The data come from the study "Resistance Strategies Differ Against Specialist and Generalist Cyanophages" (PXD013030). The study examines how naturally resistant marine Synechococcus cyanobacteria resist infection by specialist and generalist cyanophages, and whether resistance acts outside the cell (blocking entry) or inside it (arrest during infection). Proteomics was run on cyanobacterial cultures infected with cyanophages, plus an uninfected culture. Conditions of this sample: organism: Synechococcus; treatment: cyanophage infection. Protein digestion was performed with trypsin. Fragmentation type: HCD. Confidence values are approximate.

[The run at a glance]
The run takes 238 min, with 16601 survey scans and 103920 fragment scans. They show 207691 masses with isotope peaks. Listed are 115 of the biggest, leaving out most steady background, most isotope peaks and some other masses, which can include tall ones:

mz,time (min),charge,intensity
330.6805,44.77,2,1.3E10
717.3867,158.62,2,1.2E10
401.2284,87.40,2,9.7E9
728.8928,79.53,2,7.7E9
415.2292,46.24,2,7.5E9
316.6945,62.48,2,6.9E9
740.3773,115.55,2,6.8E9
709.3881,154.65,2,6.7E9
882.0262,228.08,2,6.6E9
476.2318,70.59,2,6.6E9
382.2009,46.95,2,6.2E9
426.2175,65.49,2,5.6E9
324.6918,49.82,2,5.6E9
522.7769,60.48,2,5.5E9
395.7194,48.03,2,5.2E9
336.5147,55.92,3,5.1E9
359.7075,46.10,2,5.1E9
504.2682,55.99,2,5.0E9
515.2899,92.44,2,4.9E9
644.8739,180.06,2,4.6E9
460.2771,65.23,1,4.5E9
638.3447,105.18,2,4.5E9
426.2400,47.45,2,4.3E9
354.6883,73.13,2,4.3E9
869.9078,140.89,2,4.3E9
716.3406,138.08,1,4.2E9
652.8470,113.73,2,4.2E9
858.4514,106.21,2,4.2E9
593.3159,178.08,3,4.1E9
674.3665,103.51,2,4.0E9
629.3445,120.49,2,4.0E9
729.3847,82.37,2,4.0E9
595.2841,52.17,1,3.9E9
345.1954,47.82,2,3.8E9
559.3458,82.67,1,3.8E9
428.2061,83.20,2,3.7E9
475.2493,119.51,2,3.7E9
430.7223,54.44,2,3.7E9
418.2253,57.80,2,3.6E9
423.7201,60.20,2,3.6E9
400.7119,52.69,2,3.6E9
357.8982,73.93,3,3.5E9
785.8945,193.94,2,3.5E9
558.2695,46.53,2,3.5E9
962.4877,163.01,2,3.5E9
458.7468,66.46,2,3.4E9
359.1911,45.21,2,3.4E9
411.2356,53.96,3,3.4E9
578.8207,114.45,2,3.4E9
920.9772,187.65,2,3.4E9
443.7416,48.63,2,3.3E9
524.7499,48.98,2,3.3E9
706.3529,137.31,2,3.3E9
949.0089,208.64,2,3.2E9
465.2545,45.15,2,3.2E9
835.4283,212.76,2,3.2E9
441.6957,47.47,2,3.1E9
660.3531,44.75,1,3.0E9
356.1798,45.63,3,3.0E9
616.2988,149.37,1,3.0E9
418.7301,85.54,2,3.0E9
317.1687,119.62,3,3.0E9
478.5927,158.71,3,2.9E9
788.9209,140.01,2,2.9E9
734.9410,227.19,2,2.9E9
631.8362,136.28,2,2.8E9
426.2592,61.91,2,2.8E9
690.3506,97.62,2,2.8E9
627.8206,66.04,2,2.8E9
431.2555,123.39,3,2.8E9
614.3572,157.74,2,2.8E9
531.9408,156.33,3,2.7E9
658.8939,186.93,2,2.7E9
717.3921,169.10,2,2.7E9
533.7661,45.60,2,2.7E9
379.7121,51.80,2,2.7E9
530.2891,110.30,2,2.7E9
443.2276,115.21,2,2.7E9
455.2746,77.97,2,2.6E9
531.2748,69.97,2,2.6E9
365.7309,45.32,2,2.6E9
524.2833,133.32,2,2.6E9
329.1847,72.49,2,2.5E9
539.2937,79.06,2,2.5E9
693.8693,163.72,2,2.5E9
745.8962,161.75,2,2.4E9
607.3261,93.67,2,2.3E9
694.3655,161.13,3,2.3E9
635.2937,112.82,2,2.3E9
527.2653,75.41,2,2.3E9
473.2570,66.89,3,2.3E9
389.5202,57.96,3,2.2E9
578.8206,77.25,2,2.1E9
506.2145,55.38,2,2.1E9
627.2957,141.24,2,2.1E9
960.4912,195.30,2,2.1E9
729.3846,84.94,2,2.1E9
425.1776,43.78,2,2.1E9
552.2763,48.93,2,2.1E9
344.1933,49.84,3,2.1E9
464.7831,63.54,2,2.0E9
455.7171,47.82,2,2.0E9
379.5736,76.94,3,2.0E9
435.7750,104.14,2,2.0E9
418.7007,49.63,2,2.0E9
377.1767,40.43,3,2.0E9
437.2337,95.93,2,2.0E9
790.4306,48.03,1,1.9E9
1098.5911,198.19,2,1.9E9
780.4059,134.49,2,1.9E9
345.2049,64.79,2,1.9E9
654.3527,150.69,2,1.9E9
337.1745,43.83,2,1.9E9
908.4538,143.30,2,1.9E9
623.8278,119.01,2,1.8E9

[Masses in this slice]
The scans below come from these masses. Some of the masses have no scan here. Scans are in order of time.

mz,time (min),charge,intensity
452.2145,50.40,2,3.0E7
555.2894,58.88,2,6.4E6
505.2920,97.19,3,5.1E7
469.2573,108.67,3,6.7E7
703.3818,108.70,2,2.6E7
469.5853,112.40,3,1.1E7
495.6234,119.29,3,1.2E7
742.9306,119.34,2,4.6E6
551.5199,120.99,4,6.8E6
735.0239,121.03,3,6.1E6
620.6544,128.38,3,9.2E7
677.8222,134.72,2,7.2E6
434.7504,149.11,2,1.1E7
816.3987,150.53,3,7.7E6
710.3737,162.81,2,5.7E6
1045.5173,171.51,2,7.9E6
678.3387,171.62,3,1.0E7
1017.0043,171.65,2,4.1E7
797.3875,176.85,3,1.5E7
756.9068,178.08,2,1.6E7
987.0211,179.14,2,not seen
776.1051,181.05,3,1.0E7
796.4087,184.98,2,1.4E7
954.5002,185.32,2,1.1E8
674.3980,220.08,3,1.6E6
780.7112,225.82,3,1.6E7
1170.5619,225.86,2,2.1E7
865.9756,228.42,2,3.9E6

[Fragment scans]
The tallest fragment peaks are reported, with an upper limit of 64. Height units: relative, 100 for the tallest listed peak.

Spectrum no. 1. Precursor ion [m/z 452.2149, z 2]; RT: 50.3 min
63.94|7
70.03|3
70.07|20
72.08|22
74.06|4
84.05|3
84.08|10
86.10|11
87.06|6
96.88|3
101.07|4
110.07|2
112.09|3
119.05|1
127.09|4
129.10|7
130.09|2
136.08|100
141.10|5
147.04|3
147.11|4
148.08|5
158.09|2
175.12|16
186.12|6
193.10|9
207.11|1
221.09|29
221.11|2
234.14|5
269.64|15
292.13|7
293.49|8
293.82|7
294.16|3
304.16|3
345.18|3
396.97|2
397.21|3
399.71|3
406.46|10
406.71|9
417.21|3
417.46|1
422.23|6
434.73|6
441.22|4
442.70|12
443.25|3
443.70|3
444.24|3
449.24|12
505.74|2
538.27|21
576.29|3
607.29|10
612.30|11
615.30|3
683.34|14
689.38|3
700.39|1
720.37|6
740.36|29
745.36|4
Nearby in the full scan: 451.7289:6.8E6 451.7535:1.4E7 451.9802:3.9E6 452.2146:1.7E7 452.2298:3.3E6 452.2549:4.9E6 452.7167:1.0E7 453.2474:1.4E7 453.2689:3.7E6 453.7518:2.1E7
Marked peaks: 136.08 is Y immonium, 221.09 is b2+, 740.36 is y7+, 683.34 is y6+, 449.24 is y4+, 612.30 is y5+, 84.08 is K-NH3 immonium, 193.10 is a2+, 129.10 is y1-H2O+, 292.13 is b3+, 234.14 is y2+, 147.11 is y1+, 101.07 is Q immonium, 345.18 is y3-NH3+, 443.70 is parent-NH3++, 84.05 is Q-NH3 immonium, 130.09 is y1-NH3+
Proposed peptide: YGAYSQSK
Conf.: confident, 99%
Could also be: none

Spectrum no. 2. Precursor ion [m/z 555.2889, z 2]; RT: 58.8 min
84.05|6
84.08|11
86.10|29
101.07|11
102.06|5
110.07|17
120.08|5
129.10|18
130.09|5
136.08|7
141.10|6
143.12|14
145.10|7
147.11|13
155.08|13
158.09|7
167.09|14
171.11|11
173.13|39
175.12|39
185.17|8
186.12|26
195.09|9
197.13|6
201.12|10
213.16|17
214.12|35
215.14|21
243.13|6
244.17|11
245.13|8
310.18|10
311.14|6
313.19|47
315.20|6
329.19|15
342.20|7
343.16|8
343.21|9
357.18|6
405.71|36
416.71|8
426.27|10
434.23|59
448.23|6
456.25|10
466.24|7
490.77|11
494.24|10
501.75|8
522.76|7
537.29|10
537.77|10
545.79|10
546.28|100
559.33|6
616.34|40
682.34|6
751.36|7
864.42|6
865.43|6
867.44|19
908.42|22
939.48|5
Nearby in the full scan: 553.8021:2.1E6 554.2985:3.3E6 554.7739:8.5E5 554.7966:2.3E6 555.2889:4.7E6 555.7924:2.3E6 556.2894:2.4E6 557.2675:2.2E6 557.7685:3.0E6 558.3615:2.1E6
Marked peaks: 546.28 is parent-H2O++, 434.23 is y8++, 313.19 is internal-GALA, 616.34 is y6+, 175.12 is y1+, 405.71 is y7++, 86.10 is L/I immonium, 215.14 is a2+, 867.44 is y8+, 110.07 is H immonium, 143.12 is internal-IG-CO, 171.11 is internal-IG, 490.77 is y9++, 494.24 is b4+, 158.09 is y1-NH3+, 466.24 is a4+, 559.33 is y5+, 243.13 is b2+, 84.05 is E-H2O immonium, 102.06 is a1+
Proposed peptide: EIGH(cam)GALAER
Conf.: likely, 75%
Could also be: anything else (unlikely, 25%)

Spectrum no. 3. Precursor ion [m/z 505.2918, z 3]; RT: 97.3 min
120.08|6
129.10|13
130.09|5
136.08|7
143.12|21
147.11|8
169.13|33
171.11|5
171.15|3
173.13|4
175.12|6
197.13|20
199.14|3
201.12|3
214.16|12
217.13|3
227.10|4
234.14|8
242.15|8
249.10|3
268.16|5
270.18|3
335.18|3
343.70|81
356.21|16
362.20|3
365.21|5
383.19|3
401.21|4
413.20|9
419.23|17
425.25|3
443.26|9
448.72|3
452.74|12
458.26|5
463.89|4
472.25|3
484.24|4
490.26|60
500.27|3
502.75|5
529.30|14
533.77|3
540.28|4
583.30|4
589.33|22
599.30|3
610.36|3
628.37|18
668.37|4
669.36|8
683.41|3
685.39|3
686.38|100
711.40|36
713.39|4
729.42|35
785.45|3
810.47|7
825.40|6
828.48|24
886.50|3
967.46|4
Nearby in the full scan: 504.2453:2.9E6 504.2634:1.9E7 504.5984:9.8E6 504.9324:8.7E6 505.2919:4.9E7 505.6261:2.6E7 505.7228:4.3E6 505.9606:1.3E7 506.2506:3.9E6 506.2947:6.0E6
Marked peaks: 686.38 is y8+, 343.70 is y8++, 490.26 is y6+, 711.40 is b7-H2O+, 729.42 is b7+, 169.13 is internal-VP-CO, 828.48 is b8+, 589.33 is y7+, 143.12 is internal-AV-CO, 197.13 is internal-VP, 628.37 is b6+, 419.23 is y5+, 356.21 is b7-H2O++, 529.30 is b5+, 129.10 is y1-H2O+, 669.36 is y8-NH3+, 147.11 is y1+, 234.14 is y2+, 810.47 is b8-H2O+, 171.11 is internal-AV, 458.26 is b4+, 365.21 is b7++, 130.09 is y1-NH3+, 268.16 is internal-PVA, 401.21 is internal-SLEA, 173.13 is internal-SL-CO, 668.37 is y8-H2O+, 335.18 is y8-NH3++, 362.20 is y4+, 201.12 is internal-SL, 886.50 is y10+, 472.25 is y6-H2O+, 785.45 is y9+, 610.36 is b6-H2O+
Proposed peptide: KSLEAVTVPVAGGASK
Conf.: confident, 99%
Could also be: none

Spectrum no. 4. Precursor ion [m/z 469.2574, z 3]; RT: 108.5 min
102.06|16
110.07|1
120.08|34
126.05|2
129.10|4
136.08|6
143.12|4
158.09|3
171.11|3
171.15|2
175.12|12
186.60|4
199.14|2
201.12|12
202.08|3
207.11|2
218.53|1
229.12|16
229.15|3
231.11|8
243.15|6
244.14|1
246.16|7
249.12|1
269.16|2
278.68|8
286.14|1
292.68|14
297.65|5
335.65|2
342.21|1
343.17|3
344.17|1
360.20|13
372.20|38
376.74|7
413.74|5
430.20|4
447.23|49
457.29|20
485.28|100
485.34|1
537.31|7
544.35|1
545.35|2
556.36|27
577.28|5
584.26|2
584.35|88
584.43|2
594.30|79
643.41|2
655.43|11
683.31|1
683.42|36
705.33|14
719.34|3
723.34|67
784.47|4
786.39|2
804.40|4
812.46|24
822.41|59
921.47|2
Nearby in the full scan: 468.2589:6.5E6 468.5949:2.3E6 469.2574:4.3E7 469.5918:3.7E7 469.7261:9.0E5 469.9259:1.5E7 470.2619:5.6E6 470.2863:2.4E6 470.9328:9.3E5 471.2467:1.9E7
Marked peaks: 485.28 is b4+, 584.35 is b5+, 594.30 is y5+, 723.34 is y6+, 822.41 is y7+, 447.23 is y4+, 372.20 is b3+, 683.42 is b6+, 120.08 is F immonium, 556.36 is a5+, 812.46 is b7+, 457.29 is a4+, 102.06 is E immonium, 229.12 is internal-VE, 705.33 is y6-H2O+, 292.68 is b5++, 360.20 is y3+, 175.12 is y1+, 201.12 is internal-VE-CO, 655.43 is a6+, 246.16 is y2+, 243.15 is b4++, 297.65 is y5++, 577.28 is y5-NH3+, 186.60 is b3++, 430.20 is y4-NH3+, 784.47 is a7+, 804.40 is y7-H2O+, 202.08 is internal-SN, 158.09 is y1-NH3+, 343.17 is y3-NH3+, 171.15 is internal-VV-CO, 199.14 is internal-VV, 921.47 is y8+, 244.14 is b2+, 342.21 is b6++
Proposed peptide: RSQLVVEFSNAR
Conf.: confident, 99%
Could also be: none

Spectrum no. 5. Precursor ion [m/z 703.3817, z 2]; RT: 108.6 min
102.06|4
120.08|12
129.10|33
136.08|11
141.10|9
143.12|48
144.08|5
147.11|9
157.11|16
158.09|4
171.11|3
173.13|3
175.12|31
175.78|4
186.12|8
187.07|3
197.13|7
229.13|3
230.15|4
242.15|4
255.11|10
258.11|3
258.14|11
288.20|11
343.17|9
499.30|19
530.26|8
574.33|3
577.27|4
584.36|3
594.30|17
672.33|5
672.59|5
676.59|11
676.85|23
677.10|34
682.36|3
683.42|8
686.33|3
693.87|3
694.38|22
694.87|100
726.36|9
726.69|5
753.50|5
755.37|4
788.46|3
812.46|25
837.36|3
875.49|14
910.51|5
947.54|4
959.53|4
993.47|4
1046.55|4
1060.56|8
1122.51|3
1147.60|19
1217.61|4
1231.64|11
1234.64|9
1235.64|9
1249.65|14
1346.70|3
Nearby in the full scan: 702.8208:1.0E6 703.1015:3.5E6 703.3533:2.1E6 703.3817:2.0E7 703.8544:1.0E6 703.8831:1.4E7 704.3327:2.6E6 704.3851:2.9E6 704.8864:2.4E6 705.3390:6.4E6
Same neutral mass as scan 4, in a different charge state and at about the same time. Shared peaks include that scan's b5+, b6+, b7+, y1+ and y5+.
Marked peaks: 694.87 is parent-NH3++, 175.12 is y1+, 812.46 is b7+, 694.38 is parent-H2O++, 594.30 is y5+, 157.11 is y1-H2O+, 1249.65 is y11+, 120.08 is F immonium, 1231.64 is b11+, 343.17 is y3-NH3+, 683.42 is b6+, 959.53 is b8+, 1046.55 is b9+, 577.27 is y5-NH3+, 158.09 is y1-NH3+, 102.06 is E immonium, 229.13 is y2-NH3+, 584.36 is b5+
Proposed peptide: RSQLVVEFSNAR
Conf.: confident, 99%
Could also be: none

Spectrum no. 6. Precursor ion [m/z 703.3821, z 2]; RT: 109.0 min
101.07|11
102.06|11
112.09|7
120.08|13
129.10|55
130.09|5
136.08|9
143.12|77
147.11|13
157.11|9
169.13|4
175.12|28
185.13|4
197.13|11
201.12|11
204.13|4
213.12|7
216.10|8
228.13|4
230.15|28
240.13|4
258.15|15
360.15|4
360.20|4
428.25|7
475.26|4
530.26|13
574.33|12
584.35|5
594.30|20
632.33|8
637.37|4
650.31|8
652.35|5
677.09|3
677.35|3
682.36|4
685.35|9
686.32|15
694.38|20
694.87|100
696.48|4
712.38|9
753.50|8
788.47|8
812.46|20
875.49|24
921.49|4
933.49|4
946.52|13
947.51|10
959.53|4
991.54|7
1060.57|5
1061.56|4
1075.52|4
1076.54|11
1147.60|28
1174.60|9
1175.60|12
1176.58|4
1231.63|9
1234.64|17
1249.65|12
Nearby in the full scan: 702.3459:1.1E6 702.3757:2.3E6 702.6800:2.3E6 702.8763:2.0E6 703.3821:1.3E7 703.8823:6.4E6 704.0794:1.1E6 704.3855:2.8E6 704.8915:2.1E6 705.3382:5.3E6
Same neutral mass as scan 4, at another charge. Shared peaks include scan 4's b5+, b7+, y1+, y3+, y5+ and y8+.
Marked peaks: 694.87 is parent-NH3++, 175.12 is y1+, 694.38 is parent-H2O++, 812.46 is b7+, 594.30 is y5+, 120.08 is F immonium, 1249.65 is y11+, 102.06 is E immonium, 101.07 is Q immonium, 157.11 is y1-H2O+, 1231.63 is b11+, 428.25 is internal-SQLV, 112.09 is R-NH3 immonium, 584.35 is b5+, 921.49 is y8+, 959.53 is b8+, 360.20 is y3+
Proposed peptide: RSQLVVEFSNAR
Conf.: confident, 99%
Could also be: none

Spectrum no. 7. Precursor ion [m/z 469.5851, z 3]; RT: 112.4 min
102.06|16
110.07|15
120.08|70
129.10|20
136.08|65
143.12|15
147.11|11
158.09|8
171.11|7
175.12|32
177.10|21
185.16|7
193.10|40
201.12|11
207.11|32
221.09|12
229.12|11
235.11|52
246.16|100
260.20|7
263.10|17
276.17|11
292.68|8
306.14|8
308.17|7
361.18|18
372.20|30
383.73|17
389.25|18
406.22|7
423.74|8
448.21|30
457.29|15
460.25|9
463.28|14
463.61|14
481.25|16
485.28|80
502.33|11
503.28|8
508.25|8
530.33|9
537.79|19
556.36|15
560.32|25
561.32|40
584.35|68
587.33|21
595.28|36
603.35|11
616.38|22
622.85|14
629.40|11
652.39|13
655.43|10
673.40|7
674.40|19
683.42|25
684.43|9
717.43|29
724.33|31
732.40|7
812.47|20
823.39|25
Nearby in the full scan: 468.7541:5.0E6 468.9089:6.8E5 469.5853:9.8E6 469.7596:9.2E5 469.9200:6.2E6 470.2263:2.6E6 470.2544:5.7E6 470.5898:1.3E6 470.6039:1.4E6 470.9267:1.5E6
Relative to scan 4, this peptide measures about 0.98 Da heavier. Recurring here: that scan's b3+, b4+, b5+, b5++, b6+, b7+, y1+ and y2+. Shifted by that mass: that scan's y3+ to 361.18, y4+ to 448.21, y5+ to 595.28, y6+ to 724.33, y7+ to 823.39.
Marked peaks: 246.16 is y2+, 485.28 is b4+, 120.08 is F immonium, 584.35 is b5+, 235.11 is internal-FS, 595.28 is y5+, 207.11 is internal-FS-CO, 175.12 is y1+, 724.33 is y6+, 448.21 is y4+, 372.20 is b3+, 683.42 is b6+, 823.39 is y7+, 812.47 is b7+, 361.18 is y3+, 102.06 is E immonium, 457.29 is a4+, 556.36 is a5+, 229.12 is internal-VE, 201.12 is internal-VE-CO, 655.43 is a6+, 292.68 is b5++, 158.09 is y1-NH3+
Proposed peptide: RSQLVVEFSN(deam)AR
Conf.: confident, 99%
Could also be: none

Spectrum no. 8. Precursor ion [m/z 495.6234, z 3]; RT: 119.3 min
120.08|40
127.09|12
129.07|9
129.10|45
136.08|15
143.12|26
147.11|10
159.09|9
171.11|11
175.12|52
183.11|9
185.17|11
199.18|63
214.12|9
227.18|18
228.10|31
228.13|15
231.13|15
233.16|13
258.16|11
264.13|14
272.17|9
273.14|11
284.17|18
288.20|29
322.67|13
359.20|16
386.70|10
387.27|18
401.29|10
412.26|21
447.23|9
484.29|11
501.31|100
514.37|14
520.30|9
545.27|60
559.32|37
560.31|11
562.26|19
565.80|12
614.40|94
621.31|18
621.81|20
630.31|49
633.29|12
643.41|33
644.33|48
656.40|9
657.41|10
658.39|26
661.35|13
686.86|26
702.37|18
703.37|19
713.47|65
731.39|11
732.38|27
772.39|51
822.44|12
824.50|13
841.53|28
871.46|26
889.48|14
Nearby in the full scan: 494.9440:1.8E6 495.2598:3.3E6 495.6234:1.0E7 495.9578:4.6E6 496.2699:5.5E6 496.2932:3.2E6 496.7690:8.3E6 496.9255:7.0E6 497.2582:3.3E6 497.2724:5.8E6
Marked peaks: 501.31 is y4+, 614.40 is y5+, 713.47 is y6+, 545.27 is b6+, 175.12 is y1+, 772.39 is b8+, 644.33 is b7+, 288.20 is y2+, 841.53 is y7+, 871.46 is b9+, 387.27 is y3+, 228.13 is internal-VQ, 264.13 is b6-H2O++, 322.67 is b7++, 824.50 is y7-NH3+, 273.14 is b6++, 484.29 is y4-NH3+, 386.70 is b8++, 183.11 is b2-NH3+, 214.12 is internal-NV
Proposed peptide: KASNSGVQVLNVIR
Conf.: confident, 99%
Could also be: none

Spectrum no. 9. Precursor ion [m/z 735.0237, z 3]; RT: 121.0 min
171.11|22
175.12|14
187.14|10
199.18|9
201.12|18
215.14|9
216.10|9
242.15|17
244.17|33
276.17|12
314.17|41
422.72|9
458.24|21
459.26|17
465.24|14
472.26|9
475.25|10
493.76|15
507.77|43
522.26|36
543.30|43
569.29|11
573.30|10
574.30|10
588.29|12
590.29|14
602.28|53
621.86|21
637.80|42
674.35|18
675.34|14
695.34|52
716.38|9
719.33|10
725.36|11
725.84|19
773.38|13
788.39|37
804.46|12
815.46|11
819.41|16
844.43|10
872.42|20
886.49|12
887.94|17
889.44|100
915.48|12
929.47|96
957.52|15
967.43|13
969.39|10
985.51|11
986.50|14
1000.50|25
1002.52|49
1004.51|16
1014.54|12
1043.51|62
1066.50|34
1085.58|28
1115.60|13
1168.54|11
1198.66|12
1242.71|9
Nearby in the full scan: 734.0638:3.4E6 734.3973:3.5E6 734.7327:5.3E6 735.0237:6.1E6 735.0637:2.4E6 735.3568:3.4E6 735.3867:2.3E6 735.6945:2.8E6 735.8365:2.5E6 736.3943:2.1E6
Marked peaks: 929.47 is y9+, 602.28 is b11++, 637.80 is b12++, 314.17 is internal-LEA, 1066.50 is b10+, 1000.50 is y10+, 458.24 is y4-H2O+, 201.12 is a2+, 887.94 is y17++, 819.41 is y16++, 175.12 is y1+, 465.24 is y9++, 590.29 is y6+, 967.43 is b9+, 276.17 is y2+, 569.29 is y11++, 719.33 is y7+
Proposed peptide: DLEAHGC(cam)LAVHAPLEGGAETR
Conf.: confident, 99%
Could also be: none

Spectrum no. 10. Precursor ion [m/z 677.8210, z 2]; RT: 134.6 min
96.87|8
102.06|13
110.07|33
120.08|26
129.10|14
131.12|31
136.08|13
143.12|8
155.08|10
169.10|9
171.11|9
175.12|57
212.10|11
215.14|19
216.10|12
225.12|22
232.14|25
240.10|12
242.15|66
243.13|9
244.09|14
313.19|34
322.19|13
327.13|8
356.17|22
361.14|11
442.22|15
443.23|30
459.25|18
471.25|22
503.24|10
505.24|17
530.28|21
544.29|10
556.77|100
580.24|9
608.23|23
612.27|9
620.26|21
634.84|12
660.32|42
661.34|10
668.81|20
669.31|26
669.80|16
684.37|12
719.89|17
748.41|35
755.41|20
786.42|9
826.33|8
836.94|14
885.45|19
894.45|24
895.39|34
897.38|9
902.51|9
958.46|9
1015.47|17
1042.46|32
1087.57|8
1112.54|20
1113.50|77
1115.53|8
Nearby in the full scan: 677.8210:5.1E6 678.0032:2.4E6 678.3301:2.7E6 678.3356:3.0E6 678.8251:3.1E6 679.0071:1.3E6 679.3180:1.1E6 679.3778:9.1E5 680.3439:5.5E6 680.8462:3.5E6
Marked peaks: 1113.50 is y10+, 242.15 is b2+, 175.12 is y1+, 313.19 is b3+, 895.39 is y8+, 1042.46 is y9+, 443.23 is b4-NH3+, 669.31 is parent-NH3++, 120.08 is F immonium, 232.14 is y2+, 225.12 is b2-NH3+, 620.26 is y6+, 668.81 is parent-H2O++, 505.24 is y5+, 612.27 is y11-H2O++
Proposed peptide: LQAFFQDASDGR
Conf.: confident, 99%
Could also be: none

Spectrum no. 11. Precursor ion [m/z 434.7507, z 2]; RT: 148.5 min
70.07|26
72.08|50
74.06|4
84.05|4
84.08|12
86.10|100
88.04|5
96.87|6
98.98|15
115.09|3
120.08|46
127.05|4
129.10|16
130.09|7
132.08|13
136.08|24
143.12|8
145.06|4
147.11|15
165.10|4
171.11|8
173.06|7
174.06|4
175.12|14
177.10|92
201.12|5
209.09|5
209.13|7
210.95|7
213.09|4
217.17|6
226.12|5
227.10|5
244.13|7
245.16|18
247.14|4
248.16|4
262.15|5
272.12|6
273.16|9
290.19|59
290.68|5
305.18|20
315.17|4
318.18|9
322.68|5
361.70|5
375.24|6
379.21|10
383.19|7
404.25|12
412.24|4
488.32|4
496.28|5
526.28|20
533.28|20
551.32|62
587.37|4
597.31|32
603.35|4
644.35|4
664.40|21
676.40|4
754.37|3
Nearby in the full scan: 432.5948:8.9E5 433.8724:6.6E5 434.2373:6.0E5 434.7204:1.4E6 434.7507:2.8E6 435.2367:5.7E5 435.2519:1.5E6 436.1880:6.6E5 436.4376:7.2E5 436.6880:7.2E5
Marked peaks: 86.10 is L/I immonium, 177.10 is a1+, 551.32 is y5+, 290.19 is a2+, 72.08 is V immonium, 120.08 is F immonium, 664.40 is y6+, 305.18 is y3+, 129.10 is y1-H2O+, 147.11 is y1+, 84.08 is K-NH3 immonium, 404.25 is y4+, 318.18 is b2+, 130.09 is y1-NH3+, 247.14 is internal-FV, 74.06 is T immonium, 248.16 is y2+
Proposed peptide: (cam)-FLFVGTK
Conf.: probable, 85%
Could also be: anything else (unlikely, 15%)

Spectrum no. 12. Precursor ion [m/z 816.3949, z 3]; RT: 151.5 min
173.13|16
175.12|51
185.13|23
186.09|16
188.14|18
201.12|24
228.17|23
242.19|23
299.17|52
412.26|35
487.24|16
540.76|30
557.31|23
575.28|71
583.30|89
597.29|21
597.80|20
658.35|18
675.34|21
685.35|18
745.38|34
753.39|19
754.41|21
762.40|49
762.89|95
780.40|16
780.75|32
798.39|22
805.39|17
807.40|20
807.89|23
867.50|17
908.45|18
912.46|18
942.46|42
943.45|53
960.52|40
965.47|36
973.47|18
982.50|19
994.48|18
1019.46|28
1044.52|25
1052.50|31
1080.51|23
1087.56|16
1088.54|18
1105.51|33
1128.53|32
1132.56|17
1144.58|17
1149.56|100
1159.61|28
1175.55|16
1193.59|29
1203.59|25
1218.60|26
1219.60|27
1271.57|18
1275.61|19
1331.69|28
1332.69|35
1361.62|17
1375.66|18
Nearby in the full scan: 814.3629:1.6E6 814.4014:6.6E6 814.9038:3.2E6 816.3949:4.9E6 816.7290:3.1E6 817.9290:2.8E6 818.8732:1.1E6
Marked peaks: none made
Proposed peptide: none found

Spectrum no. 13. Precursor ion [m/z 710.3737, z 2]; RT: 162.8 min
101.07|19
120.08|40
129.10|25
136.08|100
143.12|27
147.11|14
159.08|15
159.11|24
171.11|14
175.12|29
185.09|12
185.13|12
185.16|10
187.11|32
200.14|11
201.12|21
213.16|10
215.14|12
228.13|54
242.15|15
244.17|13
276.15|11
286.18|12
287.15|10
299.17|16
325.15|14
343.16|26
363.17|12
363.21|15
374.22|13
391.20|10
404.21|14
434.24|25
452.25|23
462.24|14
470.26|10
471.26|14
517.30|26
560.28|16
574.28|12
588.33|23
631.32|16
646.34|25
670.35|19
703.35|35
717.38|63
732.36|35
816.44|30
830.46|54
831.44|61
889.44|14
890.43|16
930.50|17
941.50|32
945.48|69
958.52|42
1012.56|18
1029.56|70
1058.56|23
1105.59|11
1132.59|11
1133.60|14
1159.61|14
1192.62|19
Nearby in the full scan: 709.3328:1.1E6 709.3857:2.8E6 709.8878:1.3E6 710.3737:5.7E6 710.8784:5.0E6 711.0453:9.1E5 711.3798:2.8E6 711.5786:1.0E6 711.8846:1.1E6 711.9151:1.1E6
Marked peaks: 136.08 is Y immonium, 1029.56 is y9+, 717.38 is y6+, 830.46 is y7+, 228.13 is b3+, 958.52 is y8+, 941.50 is y8-NH3+, 517.30 is y4+, 646.34 is y5+, 434.24 is a5+, 129.10 is y1-H2O+, 1192.62 is y10+, 101.07 is Q immonium, 363.21 is a4+, 462.24 is b5+, 404.21 is y3+, 147.11 is y1+, 363.17 is internal-YAQ, 276.15 is y2+, 200.14 is a3+, 391.20 is b4+
Proposed peptide: GGLYAQLAELQEK
Conf.: probable, 90%
Could also be: none

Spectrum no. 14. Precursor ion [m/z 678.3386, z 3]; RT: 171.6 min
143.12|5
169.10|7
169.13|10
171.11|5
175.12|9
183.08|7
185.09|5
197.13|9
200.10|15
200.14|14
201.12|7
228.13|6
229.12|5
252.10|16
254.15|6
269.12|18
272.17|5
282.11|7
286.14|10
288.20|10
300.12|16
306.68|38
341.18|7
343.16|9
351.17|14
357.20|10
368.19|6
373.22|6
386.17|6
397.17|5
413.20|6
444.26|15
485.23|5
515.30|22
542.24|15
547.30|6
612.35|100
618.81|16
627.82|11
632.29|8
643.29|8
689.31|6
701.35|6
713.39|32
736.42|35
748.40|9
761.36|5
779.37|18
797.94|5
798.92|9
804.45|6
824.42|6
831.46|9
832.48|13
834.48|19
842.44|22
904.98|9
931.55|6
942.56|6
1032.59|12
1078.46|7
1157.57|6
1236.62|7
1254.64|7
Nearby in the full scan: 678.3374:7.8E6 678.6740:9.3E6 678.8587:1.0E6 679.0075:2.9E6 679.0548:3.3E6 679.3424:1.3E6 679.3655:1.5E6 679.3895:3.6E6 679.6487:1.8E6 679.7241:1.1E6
Marked peaks: 612.35 is y6+, 306.68 is y6++, 713.39 is y7+, 842.44 is y8+, 515.30 is y5+, 779.37 is b7+, 618.81 is y12-H2O++, 300.12 is internal-PSD, 200.10 is b2+, 542.24 is internal-PSDLE, 444.26 is y4+, 627.82 is y12++, 286.14 is internal-GEV, 357.20 is y7++, 175.12 is y1+, 643.29 is internal-PSDLET, 341.18 is internal-TPAA, 169.10 is internal-PA, 183.08 is b2-NH3+, 1236.62 is y12-H2O+, 1254.64 is y12+, 201.12 is internal-EV-CO, 282.11 is internal-PSD-H2O, 413.20 is internal-PSDL, 386.17 is b4+, 373.22 is y3+, 824.42 is y15++, 1157.57 is y11+, 701.35 is y13++, 485.23 is b5+, 761.36 is b7-H2O+, 229.12 is internal-EV, 185.09 is internal-PS
Proposed peptide: AQGEVFFPSDLETPAATPR
Conf.: confident, 99%
Could also be: none

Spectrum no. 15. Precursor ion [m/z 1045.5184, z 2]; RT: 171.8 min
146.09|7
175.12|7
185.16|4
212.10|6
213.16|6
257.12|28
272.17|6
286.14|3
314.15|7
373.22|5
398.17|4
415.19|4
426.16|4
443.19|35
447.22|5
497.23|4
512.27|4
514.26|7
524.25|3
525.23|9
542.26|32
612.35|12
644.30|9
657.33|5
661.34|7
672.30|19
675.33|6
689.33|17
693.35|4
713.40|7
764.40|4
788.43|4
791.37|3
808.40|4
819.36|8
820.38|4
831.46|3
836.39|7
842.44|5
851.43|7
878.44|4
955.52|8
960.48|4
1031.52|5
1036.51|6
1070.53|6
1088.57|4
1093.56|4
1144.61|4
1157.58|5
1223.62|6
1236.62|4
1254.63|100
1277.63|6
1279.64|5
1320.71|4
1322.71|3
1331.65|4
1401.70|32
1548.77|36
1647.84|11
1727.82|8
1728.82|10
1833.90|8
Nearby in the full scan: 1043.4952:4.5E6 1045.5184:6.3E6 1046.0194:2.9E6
Against scan 14, the neutral mass is about 57.03 Da heavier. The peaks in common include scan 14's y1+, y3+, y7+, y8+, y11+ and y12+. Moved by the same mass: that scan's b2+ to 257.12, b4+ to 443.19, b5+ to 542.26, b7+ to 836.39.
Marked peaks: 1254.63 is y12+, 1548.77 is y14+, 443.19 is b4+, 542.26 is b5+, 1401.70 is y13+, 257.12 is b2+, 672.30 is b6-NH3+, 689.33 is b6+, 1647.84 is y15+, 525.23 is b5-NH3+, 1833.90 is y17+, 955.52 is y9+, 819.36 is b7-NH3+, 175.12 is y1+, 314.15 is b3+, 661.34 is a6+, 836.39 is b7+, 514.26 is a5+, 713.40 is y7+, 1036.51 is parent-H2O++, 272.17 is y2+, 373.22 is y3+, 1157.58 is y11+, 842.44 is y8+, 1236.62 is y12-H2O+, 808.40 is a7+, 426.16 is b4-NH3+, 415.19 is a4+, 286.14 is internal-GEV, 524.25 is b5-H2O+
Proposed peptide: (cam)-AQGEVFFPSDLETPAATPR
Conf.: possible, 50%
Could also be: anything else (possible, 50%)

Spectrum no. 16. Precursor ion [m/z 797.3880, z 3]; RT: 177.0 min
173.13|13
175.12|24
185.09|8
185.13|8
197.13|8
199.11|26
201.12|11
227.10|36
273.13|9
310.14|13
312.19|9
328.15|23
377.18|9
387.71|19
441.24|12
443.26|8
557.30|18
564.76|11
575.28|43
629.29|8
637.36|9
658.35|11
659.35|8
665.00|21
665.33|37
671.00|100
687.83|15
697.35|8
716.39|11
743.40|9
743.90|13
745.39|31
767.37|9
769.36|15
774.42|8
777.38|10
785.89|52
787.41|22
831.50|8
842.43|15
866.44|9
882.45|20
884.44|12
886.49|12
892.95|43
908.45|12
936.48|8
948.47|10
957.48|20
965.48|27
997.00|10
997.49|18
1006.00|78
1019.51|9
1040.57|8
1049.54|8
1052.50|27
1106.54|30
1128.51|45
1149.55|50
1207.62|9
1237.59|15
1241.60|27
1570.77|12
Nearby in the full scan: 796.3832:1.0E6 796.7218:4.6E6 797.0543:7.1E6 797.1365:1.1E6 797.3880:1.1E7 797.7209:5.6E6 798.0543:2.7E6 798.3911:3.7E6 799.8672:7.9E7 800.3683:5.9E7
Marked peaks: 1149.55 is y11+, 1128.51 is b10+, 575.28 is y11++, 745.39 is y7+, 1241.60 is b11+, 965.48 is y9+, 1052.50 is y10+, 175.12 is y1+, 882.45 is b8+, 557.30 is y5+, 769.36 is b7+, 908.45 is y8+, 564.76 is b10++, 658.35 is y6+, 185.13 is b2+
Proposed peptide: LANAHDFIMDLPSGYSTPVGER
Conf.: confident, 99%
Could also be: none

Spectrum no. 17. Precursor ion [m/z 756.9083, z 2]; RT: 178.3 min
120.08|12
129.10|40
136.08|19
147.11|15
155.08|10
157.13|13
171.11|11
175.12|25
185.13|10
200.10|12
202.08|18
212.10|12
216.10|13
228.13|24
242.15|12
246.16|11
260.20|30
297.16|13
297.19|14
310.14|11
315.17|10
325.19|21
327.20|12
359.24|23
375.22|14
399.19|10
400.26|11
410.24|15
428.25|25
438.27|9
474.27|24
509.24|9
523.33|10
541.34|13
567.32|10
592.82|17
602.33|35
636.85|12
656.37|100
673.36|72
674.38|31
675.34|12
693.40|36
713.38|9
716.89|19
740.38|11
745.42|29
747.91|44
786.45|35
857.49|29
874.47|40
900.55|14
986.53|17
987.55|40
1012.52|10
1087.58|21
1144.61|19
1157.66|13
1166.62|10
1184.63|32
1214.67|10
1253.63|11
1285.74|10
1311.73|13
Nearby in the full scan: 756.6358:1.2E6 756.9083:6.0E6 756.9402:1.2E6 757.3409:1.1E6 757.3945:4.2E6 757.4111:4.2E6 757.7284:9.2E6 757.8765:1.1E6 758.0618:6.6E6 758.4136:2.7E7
Marked peaks: 656.37 is y13++, 874.47 is y8+, 987.55 is y9+, 745.42 is y7+, 175.12 is y1+, 228.13 is internal-GGL, 474.27 is y4+, 359.24 is y3+, 325.19 is internal-PGGL, 202.08 is b2+, 1157.66 is y11+, 1311.73 is y13+, 212.10 is internal-PGG, 246.16 is y2+, 1214.67 is y12+, 509.24 is b6-NH3+, 438.27 is internal-PGGLL, 713.38 is y14++
Proposed peptide: SNPGGLLEASIDIAR
Conf.: confident, 99%
Could also be: none

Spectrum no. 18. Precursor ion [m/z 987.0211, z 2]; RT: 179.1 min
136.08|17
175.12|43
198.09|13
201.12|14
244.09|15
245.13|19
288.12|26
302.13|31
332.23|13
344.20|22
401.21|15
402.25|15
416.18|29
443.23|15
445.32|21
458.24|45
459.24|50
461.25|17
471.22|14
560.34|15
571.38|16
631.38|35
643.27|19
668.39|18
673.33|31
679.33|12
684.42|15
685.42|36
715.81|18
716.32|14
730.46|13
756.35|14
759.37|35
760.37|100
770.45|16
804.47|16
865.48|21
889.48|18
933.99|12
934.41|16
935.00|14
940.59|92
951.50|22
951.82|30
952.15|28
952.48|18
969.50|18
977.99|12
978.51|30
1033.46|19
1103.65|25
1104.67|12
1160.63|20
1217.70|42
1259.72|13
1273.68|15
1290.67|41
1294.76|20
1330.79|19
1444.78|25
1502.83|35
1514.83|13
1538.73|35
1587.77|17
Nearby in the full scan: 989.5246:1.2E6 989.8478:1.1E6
Marked peaks: none made
Proposed peptide: unknown

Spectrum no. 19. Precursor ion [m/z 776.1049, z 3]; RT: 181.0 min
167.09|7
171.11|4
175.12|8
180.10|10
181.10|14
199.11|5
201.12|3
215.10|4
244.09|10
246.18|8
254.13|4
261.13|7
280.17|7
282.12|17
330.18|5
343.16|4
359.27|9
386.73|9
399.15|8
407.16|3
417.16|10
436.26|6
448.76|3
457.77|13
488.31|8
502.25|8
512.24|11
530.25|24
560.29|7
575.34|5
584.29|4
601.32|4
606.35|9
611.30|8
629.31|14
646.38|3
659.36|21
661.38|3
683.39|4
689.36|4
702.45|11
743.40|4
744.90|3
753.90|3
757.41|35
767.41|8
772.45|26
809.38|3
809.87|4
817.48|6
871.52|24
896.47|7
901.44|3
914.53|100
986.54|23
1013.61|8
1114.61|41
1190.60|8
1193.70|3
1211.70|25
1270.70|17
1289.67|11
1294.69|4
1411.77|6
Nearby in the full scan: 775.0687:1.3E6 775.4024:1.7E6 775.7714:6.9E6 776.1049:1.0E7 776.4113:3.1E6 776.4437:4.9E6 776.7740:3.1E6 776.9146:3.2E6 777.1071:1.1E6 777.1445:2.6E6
Marked peaks: 914.53 is y8+, 1114.61 is b9+, 772.45 is b6+, 1211.70 is y11+, 871.52 is b7+, 986.54 is b8+, 659.36 is b5+, 181.10 is internal-PT-H2O, 457.77 is y8++, 702.45 is y6+, 244.09 is internal-DQ, 606.35 is y11++, 386.73 is b6++, 1013.61 is y9+, 611.30 is internal-PTVPDT, 175.12 is y1+, 488.31 is y4+, 560.29 is b4+, 817.48 is y7+, 436.26 is b7++, 1411.77 is b12+, 199.11 is internal-PT, 330.18 is b5++, 171.11 is internal-PT-CO, 343.16 is internal-VDQ, 1294.69 is b11-H2O+, 215.10 is internal-VD, 661.38 is y12-H2O++, 201.12 is internal-TV, 448.76 is y8-H2O++
Proposed peptide: RFQQVLVDQPTVPDTISILR selected as M+1
Conf.: confident, 99%
Could also be: none

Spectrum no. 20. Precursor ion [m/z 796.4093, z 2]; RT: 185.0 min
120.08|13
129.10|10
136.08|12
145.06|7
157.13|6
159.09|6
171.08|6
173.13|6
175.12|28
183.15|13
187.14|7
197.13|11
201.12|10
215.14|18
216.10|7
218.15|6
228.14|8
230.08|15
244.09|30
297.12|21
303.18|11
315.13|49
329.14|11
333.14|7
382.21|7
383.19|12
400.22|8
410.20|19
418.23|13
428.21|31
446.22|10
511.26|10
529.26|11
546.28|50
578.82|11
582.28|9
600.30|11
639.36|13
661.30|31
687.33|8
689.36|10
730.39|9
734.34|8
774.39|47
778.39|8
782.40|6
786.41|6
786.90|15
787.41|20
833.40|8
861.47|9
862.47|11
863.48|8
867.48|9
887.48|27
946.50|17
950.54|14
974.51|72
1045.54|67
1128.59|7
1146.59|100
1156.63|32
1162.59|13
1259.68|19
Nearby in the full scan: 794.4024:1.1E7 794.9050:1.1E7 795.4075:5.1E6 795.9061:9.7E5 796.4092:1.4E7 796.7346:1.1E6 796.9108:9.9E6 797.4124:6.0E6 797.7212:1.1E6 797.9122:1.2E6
Marked peaks: 1146.59 is y10+, 974.51 is y8+, 1045.54 is y9+, 546.28 is y4+, 315.13 is b4-H2O+, 774.39 is y6+, 661.30 is y5+, 428.21 is b5-H2O+, 175.12 is y1+, 887.48 is y7+, 1259.68 is y11+, 215.14 is internal-TL, 418.23 is a5+, 303.18 is y2+, 600.30 is b7-H2O+, 197.13 is internal-TL-H2O, 529.26 is b6-H2O+, 201.12 is internal-SL, 446.22 is b5+, 687.33 is b8-H2O+, 145.06 is b2+, 333.14 is b4+, 187.14 is internal-TL-CO, 159.09 is W immonium, 173.13 is internal-SL-CO
Proposed peptide: SGSTLTASLLDGWQR
Conf.: confident, 99%
Could also be: none

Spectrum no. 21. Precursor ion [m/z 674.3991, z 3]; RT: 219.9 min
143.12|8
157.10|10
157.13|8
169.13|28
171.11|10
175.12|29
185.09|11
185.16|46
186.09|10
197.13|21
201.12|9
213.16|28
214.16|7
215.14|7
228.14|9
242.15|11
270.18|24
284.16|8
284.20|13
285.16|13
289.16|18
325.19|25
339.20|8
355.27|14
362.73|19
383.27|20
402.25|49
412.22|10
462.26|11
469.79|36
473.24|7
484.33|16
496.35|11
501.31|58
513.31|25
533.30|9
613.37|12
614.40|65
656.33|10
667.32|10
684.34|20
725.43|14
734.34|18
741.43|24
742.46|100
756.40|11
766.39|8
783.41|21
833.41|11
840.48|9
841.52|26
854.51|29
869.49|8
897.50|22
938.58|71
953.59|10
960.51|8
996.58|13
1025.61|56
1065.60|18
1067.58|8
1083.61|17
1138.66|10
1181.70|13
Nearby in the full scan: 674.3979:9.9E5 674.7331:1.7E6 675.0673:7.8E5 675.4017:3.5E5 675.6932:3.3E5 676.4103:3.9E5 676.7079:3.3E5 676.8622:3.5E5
Marked peaks: 742.46 is y6+, 938.58 is y8+, 614.40 is y5+, 501.31 is y4+, 1025.61 is y9+, 402.25 is y3+, 185.16 is a2+, 469.79 is y8++, 175.12 is y1+, 169.13 is internal-PV-CO, 213.16 is b2+, 841.52 is y7+, 513.31 is y9++, 325.19 is internal-PVQ, 270.18 is b3+, 897.50 is b9+, 197.13 is internal-PV, 383.27 is b4+, 289.16 is y2+, 1065.60 is b11-H2O+, 1083.61 is b11+, 355.27 is a4+, 725.43 is y6-NH3+, 284.20 is internal-IGL, 1181.70 is y11+, 996.58 is b10+, 285.16 is internal-QGV, 242.15 is internal-QL, 496.35 is b5+, 185.09 is internal-SP, 171.11 is internal-IG, 412.22 is internal-SPVQ, 186.09 is internal-QG, 157.10 is internal-GV, 228.14 is internal-VQ, 840.48 is b8+, 284.16 is internal-VSP, 143.12 is internal-IG-CO, 214.16 is internal-QL-CO
Proposed peptide: VIGLLN(deam)TQGVSPVQLVLNR
Conf.: likely, 80%
Could also be: VIGLLNTQ(deam)GVSPVQLVLNR (unlikely, 15%)

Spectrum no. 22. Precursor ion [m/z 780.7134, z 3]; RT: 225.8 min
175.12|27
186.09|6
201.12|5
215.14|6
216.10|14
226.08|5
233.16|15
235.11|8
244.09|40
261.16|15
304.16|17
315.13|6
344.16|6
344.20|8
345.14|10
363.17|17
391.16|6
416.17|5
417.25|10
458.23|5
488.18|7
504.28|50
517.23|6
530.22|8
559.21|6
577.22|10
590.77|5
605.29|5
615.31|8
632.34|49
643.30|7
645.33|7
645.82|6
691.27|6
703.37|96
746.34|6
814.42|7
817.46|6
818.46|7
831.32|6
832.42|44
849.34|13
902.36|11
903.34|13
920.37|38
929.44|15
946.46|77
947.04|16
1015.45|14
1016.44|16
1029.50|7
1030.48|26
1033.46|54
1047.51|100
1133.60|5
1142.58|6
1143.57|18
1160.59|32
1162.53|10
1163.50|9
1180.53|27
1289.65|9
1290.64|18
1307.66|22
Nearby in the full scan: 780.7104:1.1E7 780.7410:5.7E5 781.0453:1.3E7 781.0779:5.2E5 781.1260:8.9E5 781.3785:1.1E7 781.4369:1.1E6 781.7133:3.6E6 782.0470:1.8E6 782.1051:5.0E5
Marked peaks: 1047.51 is y9+, 703.37 is y6+, 946.46 is y8+, 1033.46 is b11+, 504.28 is y4+, 632.34 is y5+, 832.42 is y7+, 244.09 is b3+, 920.37 is b10+, 1160.59 is y10+, 175.12 is y1+, 1180.53 is b12+, 1030.48 is y9-NH3+, 1307.66 is y11+, 1290.64 is y11-NH3+, 1143.57 is y10-NH3+, 363.17 is a4+, 304.16 is y2+, 1016.44 is b11-NH3+, 261.16 is internal-IF, 929.44 is y8-NH3+, 233.16 is internal-IF-CO, 216.10 is a3+, 1015.45 is b11-H2O+, 903.34 is b10-NH3+, 849.34 is b9+, 902.36 is b10-H2O+, 417.25 is y3+, 345.14 is internal-TNE, 577.22 is b6+, 1289.65 is y11-H2O+, 1163.50 is b12-NH3+, 615.31 is y5-NH3+, 645.33 is y11-H2O++, 1029.50 is y9-H2O+, 488.18 is b5-H2O+, 559.21 is b6-H2O+, 391.16 is b4+, 831.32 is b9-H2O+, 186.09 is internal-AN, 315.13 is internal-NEA, 1142.58 is y10-H2O+, 215.14 is internal-LT, 344.16 is internal-ANSA, 645.82 is y11-NH3++, 691.27 is b7+, 416.17 is internal-TNEA, 201.12 is internal-SL, 458.23 is internal-LTNE, 226.08 is b3-H2O+
Proposed peptide: AGDFN(deam)ANSAAIFLTNEAQSLER
Conf.: probable, 85%
Could also be: AGDFNAN(deam)SAAIFLTNEAQSLER (unlikely, 10%)

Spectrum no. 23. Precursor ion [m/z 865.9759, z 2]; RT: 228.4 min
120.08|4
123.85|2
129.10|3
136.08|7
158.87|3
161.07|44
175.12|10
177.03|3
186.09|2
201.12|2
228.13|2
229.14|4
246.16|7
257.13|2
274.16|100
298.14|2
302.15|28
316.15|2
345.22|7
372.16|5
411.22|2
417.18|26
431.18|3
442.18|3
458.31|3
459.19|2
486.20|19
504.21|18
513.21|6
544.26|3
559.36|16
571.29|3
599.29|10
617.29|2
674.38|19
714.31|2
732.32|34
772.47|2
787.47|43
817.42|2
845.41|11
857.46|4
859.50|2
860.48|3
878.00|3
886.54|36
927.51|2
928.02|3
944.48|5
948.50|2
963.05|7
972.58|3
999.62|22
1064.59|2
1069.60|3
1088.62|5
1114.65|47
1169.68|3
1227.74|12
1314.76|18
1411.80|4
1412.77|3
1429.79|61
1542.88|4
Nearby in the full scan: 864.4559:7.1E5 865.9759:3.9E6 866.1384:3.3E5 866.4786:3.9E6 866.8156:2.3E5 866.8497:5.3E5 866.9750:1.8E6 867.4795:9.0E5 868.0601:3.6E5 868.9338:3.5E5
Marked peaks: 274.16 is a2+, 1429.79 is y13+, 1114.65 is y10+, 161.07 is a1+, 787.47 is y7+, 886.54 is y8+, 732.32 is b6+, 302.15 is b2+, 417.18 is b3+, 999.62 is y9+, 486.20 is b4-H2O+, 674.38 is y6+, 504.21 is b4+, 1314.76 is y12+, 559.36 is y5+, 1227.74 is y11+, 845.41 is b7+, 599.29 is b5-H2O+, 175.12 is y1+, 345.22 is y3+, 246.16 is y2+, 944.48 is b8+, 1542.88 is y14+, 857.46 is parent-NH3++, 458.31 is y4+, 1412.77 is y13-NH3+, 431.18 is internal-DSLD, 714.31 is b6-H2O+, 817.42 is a7+, 298.14 is internal-IDS-H2O, 201.12 is internal-SL, 316.15 is internal-IDS, 617.29 is b5+
Proposed peptide: (cam)-MIDSLDLVIDTIVAR
Conf.: likely, 75%
Could also be: M(cam)IDSLDLVIDTIVAR (unlikely, 15%)

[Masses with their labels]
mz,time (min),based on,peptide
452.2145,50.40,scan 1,YGAYSQSK
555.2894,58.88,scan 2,EIGH(cam)GALAER (uncertain)
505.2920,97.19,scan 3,KSLEAVTVPVAGGASK
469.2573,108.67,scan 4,RSQLVVEFSNAR
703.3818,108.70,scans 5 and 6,RSQLVVEFSNAR
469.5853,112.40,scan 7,RSQLVVEFSN(deam)AR
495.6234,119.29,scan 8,KASNSGVQVLNVIR
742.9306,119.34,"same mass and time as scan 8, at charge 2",KASNSGVQVLNVIR
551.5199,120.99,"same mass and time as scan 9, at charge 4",DLEAHGC(cam)LAVHAPLEGGAETR
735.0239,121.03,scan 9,DLEAHGC(cam)LAVHAPLEGGAETR
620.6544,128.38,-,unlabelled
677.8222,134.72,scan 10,LQAFFQDASDGR
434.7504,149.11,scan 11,(cam)-FLFVGTK
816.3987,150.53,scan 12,unlabelled
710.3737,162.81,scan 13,GGLYAQLAELQEK
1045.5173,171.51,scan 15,(cam)-AQGEVFFPSDLETPAATPR (uncertain)
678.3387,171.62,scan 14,AQGEVFFPSDLETPAATPR
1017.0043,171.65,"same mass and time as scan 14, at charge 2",AQGEVFFPSDLETPAATPR
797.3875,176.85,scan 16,LANAHDFIMDLPSGYSTPVGER
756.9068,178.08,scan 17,SNPGGLLEASIDIAR
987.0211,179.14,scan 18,unlabelled
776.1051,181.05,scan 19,RFQQVLVDQPTVPDTISILR selected as M+1
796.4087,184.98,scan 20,SGSTLTASLLDGWQR
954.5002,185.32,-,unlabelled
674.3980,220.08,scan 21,VIGLLN(deam)TQGVSPVQLVLNR (site uncertain)
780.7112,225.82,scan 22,AGDFN(deam)ANSAAIFLTNEAQSLER (site uncertain)
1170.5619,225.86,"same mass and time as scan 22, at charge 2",AGDFN(deam)ANSAAIFLTNEAQSLER (site uncertain)
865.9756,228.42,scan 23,(cam)-MIDSLDLVIDTIVAR (site uncertain)